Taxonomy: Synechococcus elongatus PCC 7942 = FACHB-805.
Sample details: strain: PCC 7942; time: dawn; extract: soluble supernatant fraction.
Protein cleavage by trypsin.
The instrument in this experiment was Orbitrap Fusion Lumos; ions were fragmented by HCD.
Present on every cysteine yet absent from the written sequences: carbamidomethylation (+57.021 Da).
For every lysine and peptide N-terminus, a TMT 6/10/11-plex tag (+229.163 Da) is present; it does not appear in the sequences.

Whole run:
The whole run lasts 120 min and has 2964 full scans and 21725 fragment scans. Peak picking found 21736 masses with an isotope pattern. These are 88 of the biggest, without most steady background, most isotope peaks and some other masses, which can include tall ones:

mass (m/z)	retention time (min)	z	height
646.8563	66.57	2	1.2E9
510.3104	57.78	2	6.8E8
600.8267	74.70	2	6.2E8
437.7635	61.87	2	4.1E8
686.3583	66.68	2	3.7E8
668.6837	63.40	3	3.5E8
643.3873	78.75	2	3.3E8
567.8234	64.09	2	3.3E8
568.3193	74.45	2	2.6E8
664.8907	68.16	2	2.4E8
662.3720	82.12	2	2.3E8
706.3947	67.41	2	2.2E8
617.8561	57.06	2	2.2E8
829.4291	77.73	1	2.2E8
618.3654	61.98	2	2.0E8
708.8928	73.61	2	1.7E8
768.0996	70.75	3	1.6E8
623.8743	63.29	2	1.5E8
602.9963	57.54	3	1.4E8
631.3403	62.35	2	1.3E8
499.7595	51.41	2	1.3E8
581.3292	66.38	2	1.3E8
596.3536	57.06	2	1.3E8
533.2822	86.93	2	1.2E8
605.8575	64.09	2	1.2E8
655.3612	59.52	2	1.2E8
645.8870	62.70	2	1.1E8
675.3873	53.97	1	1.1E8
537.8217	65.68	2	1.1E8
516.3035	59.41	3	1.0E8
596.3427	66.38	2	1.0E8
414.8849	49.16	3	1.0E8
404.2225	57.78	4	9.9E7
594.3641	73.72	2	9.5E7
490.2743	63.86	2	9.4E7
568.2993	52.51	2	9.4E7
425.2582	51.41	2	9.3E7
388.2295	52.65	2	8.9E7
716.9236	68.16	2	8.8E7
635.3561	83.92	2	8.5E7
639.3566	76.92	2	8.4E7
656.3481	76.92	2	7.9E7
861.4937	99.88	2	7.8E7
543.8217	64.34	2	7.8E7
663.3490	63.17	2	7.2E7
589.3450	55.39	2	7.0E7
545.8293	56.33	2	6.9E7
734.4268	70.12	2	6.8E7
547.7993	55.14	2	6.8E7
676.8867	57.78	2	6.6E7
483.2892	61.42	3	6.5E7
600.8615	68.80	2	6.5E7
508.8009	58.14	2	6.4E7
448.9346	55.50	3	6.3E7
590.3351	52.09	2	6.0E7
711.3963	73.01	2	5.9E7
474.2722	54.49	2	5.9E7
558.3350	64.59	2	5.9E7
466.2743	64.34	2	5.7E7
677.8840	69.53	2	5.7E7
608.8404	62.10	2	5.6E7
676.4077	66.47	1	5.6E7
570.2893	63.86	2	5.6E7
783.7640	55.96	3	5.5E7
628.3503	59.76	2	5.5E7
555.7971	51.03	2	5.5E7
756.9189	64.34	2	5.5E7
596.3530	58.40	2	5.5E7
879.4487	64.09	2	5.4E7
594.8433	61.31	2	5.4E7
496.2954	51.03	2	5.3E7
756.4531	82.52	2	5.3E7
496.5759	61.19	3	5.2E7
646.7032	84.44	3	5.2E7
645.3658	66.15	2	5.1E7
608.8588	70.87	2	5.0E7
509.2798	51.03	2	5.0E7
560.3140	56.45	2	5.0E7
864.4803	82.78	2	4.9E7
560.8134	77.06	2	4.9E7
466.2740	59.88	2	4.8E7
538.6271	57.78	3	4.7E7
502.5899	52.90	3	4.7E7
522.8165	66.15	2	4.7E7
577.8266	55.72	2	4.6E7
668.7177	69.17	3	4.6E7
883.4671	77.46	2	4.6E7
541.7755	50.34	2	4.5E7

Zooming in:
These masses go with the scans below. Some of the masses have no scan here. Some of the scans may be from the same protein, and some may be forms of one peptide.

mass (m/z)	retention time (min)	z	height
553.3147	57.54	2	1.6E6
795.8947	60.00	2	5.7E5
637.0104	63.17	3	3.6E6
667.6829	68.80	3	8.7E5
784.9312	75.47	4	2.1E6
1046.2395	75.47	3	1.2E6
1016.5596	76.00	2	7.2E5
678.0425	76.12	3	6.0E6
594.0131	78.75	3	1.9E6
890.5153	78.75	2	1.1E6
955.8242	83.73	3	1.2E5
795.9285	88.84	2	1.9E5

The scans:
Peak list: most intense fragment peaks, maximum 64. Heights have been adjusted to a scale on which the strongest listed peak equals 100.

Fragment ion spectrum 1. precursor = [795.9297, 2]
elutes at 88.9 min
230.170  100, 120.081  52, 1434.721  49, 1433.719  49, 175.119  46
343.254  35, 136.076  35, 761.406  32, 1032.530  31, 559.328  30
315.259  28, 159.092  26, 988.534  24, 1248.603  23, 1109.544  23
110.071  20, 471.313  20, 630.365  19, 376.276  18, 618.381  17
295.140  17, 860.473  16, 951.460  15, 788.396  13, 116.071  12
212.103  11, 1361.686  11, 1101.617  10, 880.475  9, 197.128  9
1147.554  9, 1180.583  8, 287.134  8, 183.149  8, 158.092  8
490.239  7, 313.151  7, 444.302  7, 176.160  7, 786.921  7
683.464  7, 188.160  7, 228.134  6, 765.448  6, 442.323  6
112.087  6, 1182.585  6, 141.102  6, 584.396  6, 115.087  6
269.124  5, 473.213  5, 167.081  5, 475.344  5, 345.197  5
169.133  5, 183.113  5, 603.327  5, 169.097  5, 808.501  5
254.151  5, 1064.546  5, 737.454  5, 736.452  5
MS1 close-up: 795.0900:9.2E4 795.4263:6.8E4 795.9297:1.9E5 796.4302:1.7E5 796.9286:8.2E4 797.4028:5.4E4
Possible identities: {"LTDAMVQLWER": "almost certain"}
Annotated peaks:
230.170  100 whole tag, 120.081  52 unknown, 1434.721  49 unknown, 1433.719  49 unknown, 175.119  46 y1
343.254  35 b1, 136.076  35 unknown, 761.406  32 b5, 1032.530  31 y8, 559.328  30 b3
315.259  28 a1, 159.092  26 immonium W, 988.534  24 b7, 1248.603  23 y10, 1109.544  23 unknown
110.071  20 unknown, 471.313  20 unknown, 630.365  19 b4, 376.276  18 unknown, 618.381  17 unknown
295.140  17 unknown, 860.473  16 b6, 951.460  15 unknown, 788.396  13 unknown, 116.071  12 unknown
212.103  11 unknown, 1361.686  11 unknown, 1101.617  10 b8, 880.475  9 unknown, 197.128  9 unknown
1147.554  9 y9, 1180.583  8 unknown, 287.134  8 y2-NH3, 183.149  8 unknown, 158.092  8 y1-NH3
490.239  7 y3, 313.151  7 unknown, 444.302  7 b2, 176.160  7 unknown, 786.921  7 p-H2O 2+
683.464  7 unknown, 188.160  7 unknown, 228.134  6 unknown, 765.448  6 unknown, 442.323  6 unknown
112.087  6 immonium R-NH3, 1182.585  6 unknown, 141.102  6 unknown, 584.396  6 unknown, 115.087  6 unknown
269.124  5 unknown, 473.213  5 y3-NH3, 167.081  5 unknown, 475.344  5 unknown, 345.197  5 unknown
169.133  5 unknown, 183.113  5 unknown, 603.327  5 y4, 169.097  5 unknown, 808.501  5 unknown
254.151  5 unknown, 1064.546  5 unknown, 737.454  5 unknown, 736.452  5 unknown

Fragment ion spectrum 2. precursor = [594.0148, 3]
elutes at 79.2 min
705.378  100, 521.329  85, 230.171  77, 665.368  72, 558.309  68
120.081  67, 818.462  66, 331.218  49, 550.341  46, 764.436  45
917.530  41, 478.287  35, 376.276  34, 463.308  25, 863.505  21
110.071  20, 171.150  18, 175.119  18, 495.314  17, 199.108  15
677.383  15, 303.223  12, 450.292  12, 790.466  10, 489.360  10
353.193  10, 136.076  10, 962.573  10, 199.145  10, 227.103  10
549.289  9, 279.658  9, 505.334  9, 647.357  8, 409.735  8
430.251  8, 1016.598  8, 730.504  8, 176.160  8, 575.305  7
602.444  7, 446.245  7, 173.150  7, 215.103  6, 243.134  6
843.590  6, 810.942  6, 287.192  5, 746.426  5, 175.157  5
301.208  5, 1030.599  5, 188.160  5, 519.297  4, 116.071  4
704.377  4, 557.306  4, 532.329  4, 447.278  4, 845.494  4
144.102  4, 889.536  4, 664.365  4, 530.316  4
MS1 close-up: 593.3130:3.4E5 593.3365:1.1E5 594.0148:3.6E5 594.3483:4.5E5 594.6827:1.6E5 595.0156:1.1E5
Possible identities: {"AEQFIVVVDSSK": "almost certain"}
Annotated peaks:
705.378  100 b4, 521.329  85 unknown, 230.171  77 whole tag, 665.368  72 y4, 558.309  68 b3
120.081  67 immonium F, 818.462  66 b5, 331.218  49 unknown, 550.341  46 y3, 764.436  45 y5
917.530  41 b6, 478.287  35 unknown, 376.276  34 y1, 463.308  25 y2, 863.505  21 y6
110.071  20 unknown, 171.150  18 VV-CO internal, 175.119  18 unknown, 495.314  17 unknown, 199.108  15 unknown
677.383  15 a4, 303.223  12 unknown, 450.292  12 unknown, 790.466  10 a5, 489.360  10 unknown
353.193  10 unknown, 136.076  10 unknown, 962.573  10 y7, 199.145  10 VV internal, 227.103  10 unknown
549.289  9 unknown, 279.658  9 unknown, 505.334  9 unknown, 647.357  8 y4-H2O, 409.735  8 unknown
430.251  8 b2, 1016.598  8 b7, 730.504  8 unknown, 176.160  8 unknown, 575.305  7 unknown
602.444  7 unknown, 446.245  7 unknown, 173.150  7 unknown, 215.103  6 VD internal, 243.134  6 unknown
843.590  6 unknown, 810.942  6 unknown, 287.192  5 unknown, 746.426  5 y5-H2O, 175.157  5 unknown
301.208  5 b1, 1030.599  5 unknown, 188.160  5 unknown, 519.297  4 unknown, 116.071  4 unknown
704.377  4 unknown, 557.306  4 unknown, 532.329  4 y3-H2O, 447.278  4 unknown, 845.494  4 y6-H2O
144.102  4 unknown, 889.536  4 a6, 664.365  4 unknown, 530.316  4 a3

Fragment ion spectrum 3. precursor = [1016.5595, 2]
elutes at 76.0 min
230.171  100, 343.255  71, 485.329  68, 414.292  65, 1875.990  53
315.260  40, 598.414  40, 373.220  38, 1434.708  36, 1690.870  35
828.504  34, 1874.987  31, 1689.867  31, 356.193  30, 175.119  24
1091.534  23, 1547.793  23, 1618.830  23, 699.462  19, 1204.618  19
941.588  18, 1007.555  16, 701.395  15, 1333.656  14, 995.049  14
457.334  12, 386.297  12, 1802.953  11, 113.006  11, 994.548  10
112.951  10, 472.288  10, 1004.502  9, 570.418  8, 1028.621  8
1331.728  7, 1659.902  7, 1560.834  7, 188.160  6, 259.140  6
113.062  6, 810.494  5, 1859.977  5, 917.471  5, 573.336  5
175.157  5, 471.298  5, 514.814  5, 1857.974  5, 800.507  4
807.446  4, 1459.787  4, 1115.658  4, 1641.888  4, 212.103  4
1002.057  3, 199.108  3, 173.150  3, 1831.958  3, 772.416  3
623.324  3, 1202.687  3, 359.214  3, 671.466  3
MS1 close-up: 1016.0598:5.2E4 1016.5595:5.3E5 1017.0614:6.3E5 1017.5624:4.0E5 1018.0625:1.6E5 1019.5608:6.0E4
Possible identities: {"LAALTEISSSEQTVPTR": "almost certain"}
Annotated peaks:
230.171  100 whole tag, 343.255  71 b1, 485.329  68 b3, 414.292  65 b2, 1875.990  53 unknown
315.260  40 a1, 598.414  40 b4, 373.220  38 y3, 1434.708  36 y13, 1690.870  35 y16 isotope
828.504  34 b6, 1874.987  31 unknown, 1689.867  31 y16, 356.193  30 y3-NH3, 175.119  24 y1
1091.534  23 y10, 1547.793  23 y14, 1618.830  23 y15, 699.462  19 b5, 1204.618  19 y11
941.588  18 b7, 1007.555  16 p-H2O 2+, 701.395  15 y6, 1333.656  14 y12, 995.049  14 unknown
457.334  12 a3, 386.297  12 a2, 1802.953  11 unknown, 113.006  11 unknown, 994.548  10 unknown
112.951  10 unknown, 472.288  10 y4, 1004.502  9 y9, 570.418  8 a4, 1028.621  8 b8
1331.728  7 b11, 1659.902  7 b14, 1560.834  7 b13, 188.160  6 unknown, 259.140  6 y2-NH3
113.062  6 unknown, 810.494  5 b6-H2O, 1859.977  5 unknown, 917.471  5 y8, 573.336  5 y5
175.157  5 unknown, 471.298  5 unknown, 514.814  5 unknown, 1857.974  5 unknown, 800.507  4 a6
807.446  4 unknown, 1459.787  4 b12, 1115.658  4 b9, 1641.888  4 b14-H2O, 212.103  4 unknown
1002.057  3 unknown, 199.108  3 PT internal, 173.150  3 unknown, 1831.958  3 unknown, 772.416  3 unknown
623.324  3 unknown, 1202.687  3 b10, 359.214  3 unknown, 671.466  3 a5

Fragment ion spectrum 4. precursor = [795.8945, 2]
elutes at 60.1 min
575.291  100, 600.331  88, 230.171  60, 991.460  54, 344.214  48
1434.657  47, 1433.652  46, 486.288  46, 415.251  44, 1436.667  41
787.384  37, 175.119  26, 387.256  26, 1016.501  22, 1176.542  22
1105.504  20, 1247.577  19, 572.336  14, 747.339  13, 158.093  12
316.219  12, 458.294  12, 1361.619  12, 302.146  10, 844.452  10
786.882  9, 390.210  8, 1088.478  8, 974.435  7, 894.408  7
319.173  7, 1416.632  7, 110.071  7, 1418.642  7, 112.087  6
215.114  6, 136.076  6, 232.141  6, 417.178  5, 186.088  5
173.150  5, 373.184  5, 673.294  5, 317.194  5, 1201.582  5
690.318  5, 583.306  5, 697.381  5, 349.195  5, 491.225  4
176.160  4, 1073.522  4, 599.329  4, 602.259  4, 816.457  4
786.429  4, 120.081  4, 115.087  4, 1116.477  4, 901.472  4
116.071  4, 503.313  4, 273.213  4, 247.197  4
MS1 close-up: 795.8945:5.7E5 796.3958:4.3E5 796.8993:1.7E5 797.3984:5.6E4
Possible identities: {"NAANPFGDGQASGR": "almost certain"}
Annotated peaks:
575.291  100 y6, 600.331  88 b4, 230.171  60 whole tag, 991.460  54 y10, 344.214  48 b1
1434.657  47 unknown, 1433.652  46 unknown, 486.288  46 b3, 415.251  44 b2, 1436.667  41 unknown
787.384  37 p-NH3 2+, 175.119  26 y1, 387.256  26 a2, 1016.501  22 b8, 1176.542  22 y12
1105.504  20 y11, 1247.577  19 y13, 572.336  14 a4, 747.339  13 y8, 158.093  12 y1-NH3
316.219  12 a1, 458.294  12 a3, 1361.619  12 unknown, 302.146  10 y3-NH3, 844.452  10 b6
786.882  9 unknown, 390.210  8 y4, 1088.478  8 y11-NH3, 974.435  7 y10-NH3, 894.408  7 y9
319.173  7 y3, 1416.632  7 unknown, 110.071  7 unknown, 1418.642  7 unknown, 112.087  6 immonium R-NH3
215.114  6 y2-NH3, 136.076  6 unknown, 232.141  6 y2, 417.178  5 PFGD internal, 186.088  5 AN internal
173.150  5 unknown, 373.184  5 y4-NH3, 673.294  5 y7-NH3, 317.194  5 unknown, 1201.582  5 b10
690.318  5 y7, 583.306  5 b4-NH3, 697.381  5 b5, 349.195  5 unknown, 491.225  4 unknown
176.160  4 unknown, 1073.522  4 b9, 599.329  4 unknown, 602.259  4 PFGDGQ internal, 816.457  4 a6
786.429  4 unknown, 120.081  4 immonium F, 115.087  4 unknown, 1116.477  4 unknown, 901.472  4 b7
116.071  4 unknown, 503.313  4 unknown, 273.213  4 unknown, 247.197  4 unknown

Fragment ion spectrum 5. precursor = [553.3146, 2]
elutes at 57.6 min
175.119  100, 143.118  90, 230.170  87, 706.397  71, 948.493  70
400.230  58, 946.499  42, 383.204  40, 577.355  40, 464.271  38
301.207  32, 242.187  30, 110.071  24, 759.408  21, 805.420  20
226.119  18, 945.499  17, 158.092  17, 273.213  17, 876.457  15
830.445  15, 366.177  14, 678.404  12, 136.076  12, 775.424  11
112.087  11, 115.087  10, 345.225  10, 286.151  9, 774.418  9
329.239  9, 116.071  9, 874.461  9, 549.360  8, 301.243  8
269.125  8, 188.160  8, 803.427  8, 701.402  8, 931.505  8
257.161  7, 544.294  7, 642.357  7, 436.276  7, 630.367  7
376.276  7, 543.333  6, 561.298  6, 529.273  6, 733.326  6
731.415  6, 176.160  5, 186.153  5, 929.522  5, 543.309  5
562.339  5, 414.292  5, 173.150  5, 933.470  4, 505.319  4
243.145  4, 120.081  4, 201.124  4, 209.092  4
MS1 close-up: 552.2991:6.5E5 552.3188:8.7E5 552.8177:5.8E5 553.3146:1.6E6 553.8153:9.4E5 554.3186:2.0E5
Possible identities: {"AYIEPQR": "almost certain"}
Annotated peaks:
175.119  100 y1, 143.118  90 unknown, 230.170  87 whole tag, 706.397  71 b4, 948.493  70 unknown
400.230  58 y3, 946.499  42 unknown, 383.204  40 y3-NH3, 577.355  40 b3, 464.271  38 b2
301.207  32 b1, 242.187  30 unknown, 110.071  24 unknown, 759.408  21 unknown, 805.420  20 y6
226.119  18 PQ internal, 945.499  17 unknown, 158.092  17 y1-NH3, 273.213  17 a1, 876.457  15 unknown
830.445  15 unknown, 366.177  14 unknown, 678.404  12 a4, 136.076  12 immonium Y, 775.424  11 unknown
112.087  11 immonium R-NH3, 115.087  10 unknown, 345.225  10 unknown, 286.151  9 y2-NH3, 774.418  9 unknown
329.239  9 unknown, 116.071  9 unknown, 874.461  9 unknown, 549.360  8 a3, 301.243  8 unknown
269.125  8 unknown, 188.160  8 unknown, 803.427  8 unknown, 701.402  8 unknown, 931.505  8 b6
257.161  7 unknown, 544.294  7 unknown, 642.357  7 y5, 436.276  7 a2, 630.367  7 unknown
376.276  7 unknown, 543.333  6 unknown, 561.298  6 unknown, 529.273  6 y4, 733.326  6 unknown
731.415  6 unknown, 176.160  5 unknown, 186.153  5 unknown, 929.522  5 unknown, 543.309  5 unknown
562.339  5 unknown, 414.292  5 unknown, 173.150  5 unknown, 933.470  4 unknown, 505.319  4 unknown
243.145  4 unknown, 120.081  4 unknown, 201.124  4 unknown, 209.092  4 unknown

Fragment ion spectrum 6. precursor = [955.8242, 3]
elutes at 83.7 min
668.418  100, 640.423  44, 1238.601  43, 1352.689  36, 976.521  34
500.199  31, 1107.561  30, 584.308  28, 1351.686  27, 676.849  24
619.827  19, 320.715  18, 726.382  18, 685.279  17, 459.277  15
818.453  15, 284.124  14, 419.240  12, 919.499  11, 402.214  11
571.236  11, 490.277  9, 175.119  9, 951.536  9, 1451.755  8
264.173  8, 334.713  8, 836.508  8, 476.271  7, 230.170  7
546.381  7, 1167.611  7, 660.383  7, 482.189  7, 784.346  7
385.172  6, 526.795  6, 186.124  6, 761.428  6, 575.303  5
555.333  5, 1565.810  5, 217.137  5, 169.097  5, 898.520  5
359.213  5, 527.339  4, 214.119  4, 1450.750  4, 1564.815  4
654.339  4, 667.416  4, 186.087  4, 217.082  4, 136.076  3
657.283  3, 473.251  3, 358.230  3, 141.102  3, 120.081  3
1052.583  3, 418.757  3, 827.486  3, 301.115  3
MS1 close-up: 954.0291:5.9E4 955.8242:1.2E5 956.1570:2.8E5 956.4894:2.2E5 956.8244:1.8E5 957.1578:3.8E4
Possible identities: unidentified

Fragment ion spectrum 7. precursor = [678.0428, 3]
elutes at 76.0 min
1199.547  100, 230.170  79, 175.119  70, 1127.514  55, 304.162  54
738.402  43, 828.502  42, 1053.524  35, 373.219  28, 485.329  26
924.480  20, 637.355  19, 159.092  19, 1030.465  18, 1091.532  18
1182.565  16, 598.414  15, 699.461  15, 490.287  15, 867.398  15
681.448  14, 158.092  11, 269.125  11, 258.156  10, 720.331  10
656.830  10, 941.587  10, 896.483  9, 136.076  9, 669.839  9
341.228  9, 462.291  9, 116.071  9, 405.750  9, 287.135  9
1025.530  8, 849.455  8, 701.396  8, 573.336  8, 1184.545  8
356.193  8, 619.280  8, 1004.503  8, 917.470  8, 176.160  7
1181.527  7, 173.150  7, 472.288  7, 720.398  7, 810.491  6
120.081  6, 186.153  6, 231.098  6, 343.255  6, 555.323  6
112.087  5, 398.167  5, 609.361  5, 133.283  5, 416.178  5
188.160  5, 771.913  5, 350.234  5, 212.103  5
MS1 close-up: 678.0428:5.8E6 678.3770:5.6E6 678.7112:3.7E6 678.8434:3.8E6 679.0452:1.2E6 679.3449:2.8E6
The same neutral mass as scan 3, at another charge and at about the same time. The peaks in common include that scan's y1, y3, y4, y5, y6, y8, y9 and y10.
Possible identities: {"LAALTEISSSEQTVPTR": "almost certain"}
Annotated peaks:
1199.547  100 unknown, 230.170  79 whole tag, 175.119  70 y1, 1127.514  55 unknown, 304.162  54 unknown
738.402  43 unknown, 828.502  42 b6, 1053.524  35 unknown, 373.219  28 y3, 485.329  26 b3
924.480  20 unknown, 637.355  19 unknown, 159.092  19 unknown, 1030.465  18 unknown, 1091.532  18 y10
1182.565  16 unknown, 598.414  15 b4, 699.461  15 b5, 490.287  15 unknown, 867.398  15 unknown
681.448  14 b5-H2O, 158.092  11 y1-NH3, 269.125  11 unknown, 258.156  10 y2-H2O, 720.331  10 unknown
656.830  10 unknown, 941.587  10 b7, 896.483  9 unknown, 136.076  9 unknown, 669.839  9 unknown
341.228  9 unknown, 462.291  9 unknown, 116.071  9 unknown, 405.750  9 unknown, 287.135  9 unknown
1025.530  8 unknown, 849.455  8 unknown, 701.396  8 y6, 573.336  8 y5, 1184.545  8 unknown
356.193  8 y3-NH3, 619.280  8 unknown, 1004.503  8 y9, 917.470  8 y8, 176.160  7 unknown
1181.527  7 unknown, 173.150  7 unknown, 472.288  7 y4, 720.398  7 unknown, 810.491  6 b6-H2O
120.081  6 unknown, 186.153  6 unknown, 231.098  6 unknown, 343.255  6 b1, 555.323  6 y5-H2O
112.087  5 immonium R-NH3, 398.167  5 unknown, 609.361  5 unknown, 133.283  5 unknown, 416.178  5 unknown
188.160  5 unknown, 771.913  5 unknown, 350.234  5 unknown, 212.103  5 unknown
Probably co-isolated: PYFTWEER, 2+, precursor 678.84. Ions: y2 304.162, b2 490.287, y4 619.280, b3 637.355, y5 720.331, b4 738.402, y6 867.398, b5 924.480, y7 1030.465, b6 1053.524, b7 1182.565

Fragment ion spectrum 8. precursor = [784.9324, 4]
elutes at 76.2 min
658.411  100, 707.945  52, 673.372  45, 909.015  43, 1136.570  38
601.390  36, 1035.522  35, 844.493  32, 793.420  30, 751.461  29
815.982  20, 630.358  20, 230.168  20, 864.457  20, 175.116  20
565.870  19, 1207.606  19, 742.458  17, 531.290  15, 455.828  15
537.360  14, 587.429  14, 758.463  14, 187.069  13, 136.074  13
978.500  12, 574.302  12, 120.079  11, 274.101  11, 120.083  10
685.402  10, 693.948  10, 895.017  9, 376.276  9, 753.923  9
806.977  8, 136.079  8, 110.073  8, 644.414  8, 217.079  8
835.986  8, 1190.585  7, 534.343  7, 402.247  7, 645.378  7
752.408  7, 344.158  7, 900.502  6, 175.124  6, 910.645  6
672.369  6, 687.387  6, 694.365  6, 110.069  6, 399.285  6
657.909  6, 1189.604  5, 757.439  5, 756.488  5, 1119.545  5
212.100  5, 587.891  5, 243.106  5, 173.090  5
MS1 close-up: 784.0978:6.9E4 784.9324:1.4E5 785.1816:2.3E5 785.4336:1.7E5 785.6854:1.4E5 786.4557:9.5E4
Possible identities: {"KPLIYGANVSEGELATGNAYVEQVR": "almost certain"}
Annotated peaks:
658.411  100 b8 2+, 707.945  52 b9 2+, 673.372  45 unknown, 909.015  43 b13 2+, 1136.570  38 y10
601.390  36 b7 2+, 1035.522  35 y9, 844.493  32 b12 2+, 793.420  30 y6, 751.461  29 b10 2+
815.982  20 b11 2+, 630.358  20 y5, 230.168  20 whole tag, 864.457  20 y7, 175.116  20 y1
565.870  19 b6 2+, 1207.606  19 y11, 742.458  17 b10-H2O 2+, 531.290  15 y4, 455.828  15 b4 2+
537.360  14 b5 2+, 587.429  14 b1, 758.463  14 unknown, 187.069  13 EG internal, 136.074  13 immonium Y
978.500  12 y8, 574.302  12 unknown, 120.079  11 unknown, 274.101  11 SEG internal, 120.083  10 unknown
685.402  10 unknown, 693.948  10 unknown, 895.017  9 unknown, 376.276  9 unknown, 753.923  9 unknown
806.977  8 b11-H2O 2+, 136.079  8 unknown, 110.073  8 unknown, 644.414  8 unknown, 217.079  8 SE internal
835.986  8 b12-NH3 2+, 1190.585  7 y11-NH3, 534.343  7 unknown, 402.247  7 y3, 645.378  7 unknown
752.408  7 unknown, 344.158  7 ATGN internal, 900.502  6 b13-NH3 2+, 175.124  6 unknown, 910.645  6 b4
672.369  6 unknown, 687.387  6 unknown, 694.365  6 unknown, 110.069  6 unknown, 399.285  6 b3 2+
657.909  6 unknown, 1189.604  5 y11-H2O, 757.439  5 unknown, 756.488  5 unknown, 1119.545  5 y10-NH3
212.100  5 unknown, 587.891  5 unknown, 243.106  5 GAN internal, 173.090  5 AT internal

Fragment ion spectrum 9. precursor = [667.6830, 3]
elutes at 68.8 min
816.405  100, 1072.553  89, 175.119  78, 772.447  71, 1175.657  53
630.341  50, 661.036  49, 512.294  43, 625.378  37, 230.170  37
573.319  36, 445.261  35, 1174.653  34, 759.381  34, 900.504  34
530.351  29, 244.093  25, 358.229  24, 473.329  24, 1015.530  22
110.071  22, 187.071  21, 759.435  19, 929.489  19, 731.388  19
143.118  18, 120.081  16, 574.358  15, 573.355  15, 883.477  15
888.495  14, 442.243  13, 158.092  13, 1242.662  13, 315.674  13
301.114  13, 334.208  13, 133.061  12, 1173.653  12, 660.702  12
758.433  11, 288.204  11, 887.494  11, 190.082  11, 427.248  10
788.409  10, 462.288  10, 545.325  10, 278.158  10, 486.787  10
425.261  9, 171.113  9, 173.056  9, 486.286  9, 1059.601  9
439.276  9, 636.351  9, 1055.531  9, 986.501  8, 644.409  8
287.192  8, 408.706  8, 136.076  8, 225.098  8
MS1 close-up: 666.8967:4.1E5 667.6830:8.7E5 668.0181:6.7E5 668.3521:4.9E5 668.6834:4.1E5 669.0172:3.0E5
Possible identities: {"GASQGEGLGN[+0.9840]QFLSHIR": "almost certain"}
Annotated peaks:
816.405  100 b7, 1072.553  89 y9, 175.119  78 y1, 772.447  71 y6, 1175.657  53 unknown
630.341  50 b5, 661.036  49 unknown, 512.294  43 y4, 625.378  37 y5, 230.170  37 whole tag
573.319  36 b4, 445.261  35 b3, 1174.653  34 unknown, 759.381  34 b6, 900.504  34 y7
530.351  29 unknown, 244.093  25 N[+0.9840]Q internal, 358.229  24 b2, 473.329  24 unknown, 1015.530  22 y8
110.071  22 immonium H, 187.071  21 GE internal, 759.435  19 unknown, 929.489  19 b8, 731.388  19 a6
143.118  18 GL-CO internal, 120.081  16 immonium F, 574.358  15 unknown, 573.355  15 unknown, 883.477  15 y7-NH3
888.495  14 unknown, 442.243  13 y7-NH3 2+, 158.092  13 y1-NH3, 1242.662  13 y11, 315.674  13 unknown
301.114  13 GN[+0.9840]Q internal, 334.208  13 unknown, 133.061  12 unknown, 1173.653  12 unknown, 660.702  12 unknown
758.433  11 unknown, 288.204  11 y2, 887.494  11 unknown, 190.082  11 unknown, 427.248  10 b3-H2O
788.409  10 a7, 462.288  10 unknown, 545.325  10 a4, 278.158  10 unknown, 486.787  10 unknown
425.261  9 y3, 171.113  9 GL internal, 173.056  9 GN[+0.9840] internal, 486.286  9 unknown, 1059.601  9 unknown
439.276  9 unknown, 636.351  9 unknown, 1055.531  9 y9-NH3, 986.501  8 b9, 644.409  8 unknown
287.192  8 b1, 408.706  8 unknown, 136.076  8 unknown, 225.098  8 SH internal

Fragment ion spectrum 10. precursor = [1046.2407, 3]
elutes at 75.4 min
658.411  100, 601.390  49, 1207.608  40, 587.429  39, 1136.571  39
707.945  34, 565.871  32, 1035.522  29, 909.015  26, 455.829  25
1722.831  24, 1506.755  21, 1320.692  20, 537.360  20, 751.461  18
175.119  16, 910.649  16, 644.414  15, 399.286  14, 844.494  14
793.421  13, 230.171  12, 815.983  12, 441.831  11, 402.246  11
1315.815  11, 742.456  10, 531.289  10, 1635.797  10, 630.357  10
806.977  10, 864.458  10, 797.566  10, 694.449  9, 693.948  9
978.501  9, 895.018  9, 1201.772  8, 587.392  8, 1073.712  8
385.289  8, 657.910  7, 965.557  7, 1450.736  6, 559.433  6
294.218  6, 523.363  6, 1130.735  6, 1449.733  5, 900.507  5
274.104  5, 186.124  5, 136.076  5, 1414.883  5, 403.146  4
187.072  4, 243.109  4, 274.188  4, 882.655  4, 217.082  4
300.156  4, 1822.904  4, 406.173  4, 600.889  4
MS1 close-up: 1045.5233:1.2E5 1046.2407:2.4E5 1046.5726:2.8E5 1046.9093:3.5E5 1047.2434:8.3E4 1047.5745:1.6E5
The same neutral mass as scan 8, in a different charge state. Shared peaks include scan 8's y4, y5, y6, y7, y8, y9, y10 and y11.
Possible identities: {"KPLIYGANVSEGELATGNAYVEQVR": "almost certain"}
Annotated peaks:
658.411  100 b8 2+, 601.390  49 b7 2+, 1207.608  40 y11, 587.429  39 b1, 1136.571  39 y10
707.945  34 b9 2+, 565.871  32 b6 2+, 1035.522  29 y9, 909.015  26 b13 2+, 455.829  25 b4 2+
1722.831  24 y16, 1506.755  21 y14, 1320.692  20 y12, 537.360  20 b5 2+, 751.461  18 b10 2+
175.119  16 y1, 910.649  16 b4, 644.414  15 unknown, 399.286  14 b3 2+, 844.494  14 b12 2+
793.421  13 y6, 230.171  12 whole tag, 815.983  12 b11 2+, 441.831  11 unknown, 402.246  11 y3
1315.815  11 b8, 742.456  10 b10-H2O 2+, 531.289  10 y4, 1635.797  10 y15, 630.357  10 y5
806.977  10 b11-H2O 2+, 864.458  10 y7, 797.566  10 b3, 694.449  9 unknown, 693.948  9 unknown
978.501  9 y8, 895.018  9 unknown, 1201.772  8 b7, 587.392  8 unknown, 1073.712  8 b5
385.289  8 unknown, 657.910  7 unknown, 965.557  7 b14 2+, 1450.736  6 y13 isotope, 559.433  6 a1
294.218  6 b1 2+, 523.363  6 unknown, 1130.735  6 b6, 1449.733  5 y13, 900.507  5 b13-NH3 2+
274.104  5 SEG internal, 186.124  5 unknown, 136.076  5 immonium Y, 1414.883  5 b9, 403.146  4 SEGE internal
187.072  4 EG internal, 243.109  4 GAN internal, 274.188  4 y2, 882.655  4 a4, 217.082  4 SE internal
300.156  4 GEL internal, 1822.904  4 unknown, 406.173  4 YGAN internal, 600.889  4 unknown

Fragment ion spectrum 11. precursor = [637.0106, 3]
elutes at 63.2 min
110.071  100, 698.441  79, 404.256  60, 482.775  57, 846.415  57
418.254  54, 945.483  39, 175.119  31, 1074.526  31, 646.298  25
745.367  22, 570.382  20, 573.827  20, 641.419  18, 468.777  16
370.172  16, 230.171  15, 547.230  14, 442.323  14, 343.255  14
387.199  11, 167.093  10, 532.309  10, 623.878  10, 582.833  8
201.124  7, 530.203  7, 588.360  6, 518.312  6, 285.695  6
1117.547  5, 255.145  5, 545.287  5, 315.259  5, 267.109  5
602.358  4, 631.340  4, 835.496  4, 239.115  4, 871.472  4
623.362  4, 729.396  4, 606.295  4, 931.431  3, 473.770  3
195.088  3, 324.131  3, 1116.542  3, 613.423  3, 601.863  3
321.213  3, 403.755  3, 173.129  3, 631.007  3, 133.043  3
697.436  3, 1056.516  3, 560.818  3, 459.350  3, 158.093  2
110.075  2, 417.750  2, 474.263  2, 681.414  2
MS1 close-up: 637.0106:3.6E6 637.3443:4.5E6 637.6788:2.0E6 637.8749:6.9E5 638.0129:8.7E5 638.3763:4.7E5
Possible identities: {"LVQAGHEVTVVCPDR": "almost certain"}
Annotated peaks:
110.071  100 immonium H, 698.441  79 b5, 404.256  60 unknown, 482.775  57 b7 2+, 846.415  57 y7
418.254  54 b6 2+, 945.483  39 y8, 175.119  31 y1, 1074.526  31 y9, 646.298  25 y5
745.367  22 y6, 570.382  20 b3, 573.827  20 b9-H2O 2+, 641.419  18 b4, 468.777  16 unknown
370.172  16 y3-NH3, 230.171  15 whole tag, 547.230  14 y4, 442.323  14 b2, 343.255  14 b1
387.199  11 y3, 167.093  10 GH-CO internal, 532.309  10 b8 2+, 623.878  10 unknown, 582.833  8 b9 2+
201.124  7 VT internal, 530.203  7 y4-NH3, 588.360  6 unknown, 518.312  6 unknown, 285.695  6 unknown
1117.547  5 unknown, 255.145  5 unknown, 545.287  5 unknown, 315.259  5 a1, 267.109  5 HE internal
602.358  4 unknown, 631.340  4 p-NH3 3+, 835.496  4 b6, 239.115  4 HE-CO internal, 871.472  4 unknown
623.362  4 b10-H2O 2+, 729.396  4 unknown, 606.295  4 y10 2+, 931.431  3 unknown, 473.770  3 b7-H2O 2+
195.088  3 GH internal, 324.131  3 GHE internal, 1116.542  3 unknown, 613.423  3 a4, 601.863  3 unknown
321.213  3 unknown, 403.755  3 unknown, 173.129  3 VT-CO internal, 631.007  3 p-H2O 3+, 133.043  3 immonium C(cam)
697.436  3 unknown, 1056.516  3 y9-H2O, 560.818  3 unknown, 459.350  3 unknown, 158.093  2 y1-NH3
110.075  2 unknown, 417.750  2 unknown, 474.263  2 b7-NH3 2+, 681.414  2 b5-NH3
Probably co-isolated: LAAEDAAMPR, 2+, precursor 637.34. Ions: y5 545.287, b5 729.396, b7 871.472, y9 931.431

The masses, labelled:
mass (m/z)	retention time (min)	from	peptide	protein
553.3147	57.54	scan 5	AYIEPQR	Phosphoribulokinase (Q31PL2)
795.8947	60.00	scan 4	NAANPFGDGQASGR	UDP-N-acetylglucosamine 2-epimerase (non-hydrolyzing) (Q31QT5)
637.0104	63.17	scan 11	LVQAGHEVTVVCPDR	surE
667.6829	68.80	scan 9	GASQGEGLGN[+0.9840]QFLSHIR	ychF
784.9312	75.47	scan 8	KPLIYGANVSEGELATGNAYVEQVR	ychF
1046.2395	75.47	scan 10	KPLIYGANVSEGELATGNAYVEQVR	ychF
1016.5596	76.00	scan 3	LAALTEISSSEQTVPTR	ychF
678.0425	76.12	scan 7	LAALTEISSSEQTVPTR	ychF
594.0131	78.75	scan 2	AEQFIVVVDSSK	rpiA
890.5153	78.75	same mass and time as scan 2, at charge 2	AEQFIVVVDSSK	rpiA
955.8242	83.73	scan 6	unknown	-
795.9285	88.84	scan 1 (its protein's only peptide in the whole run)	LTDAMVQLWER	Uncharacterized protein (Q31KC4) (rests on one peptide)

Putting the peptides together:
- Scans 3, 7, 8, 9 and 10: 3 peptides of Ribosome-binding ATPase YchF (ychF, Q31QT3). These scans cover residues 51-67, 79-95 and 199-223 of its 363 residues.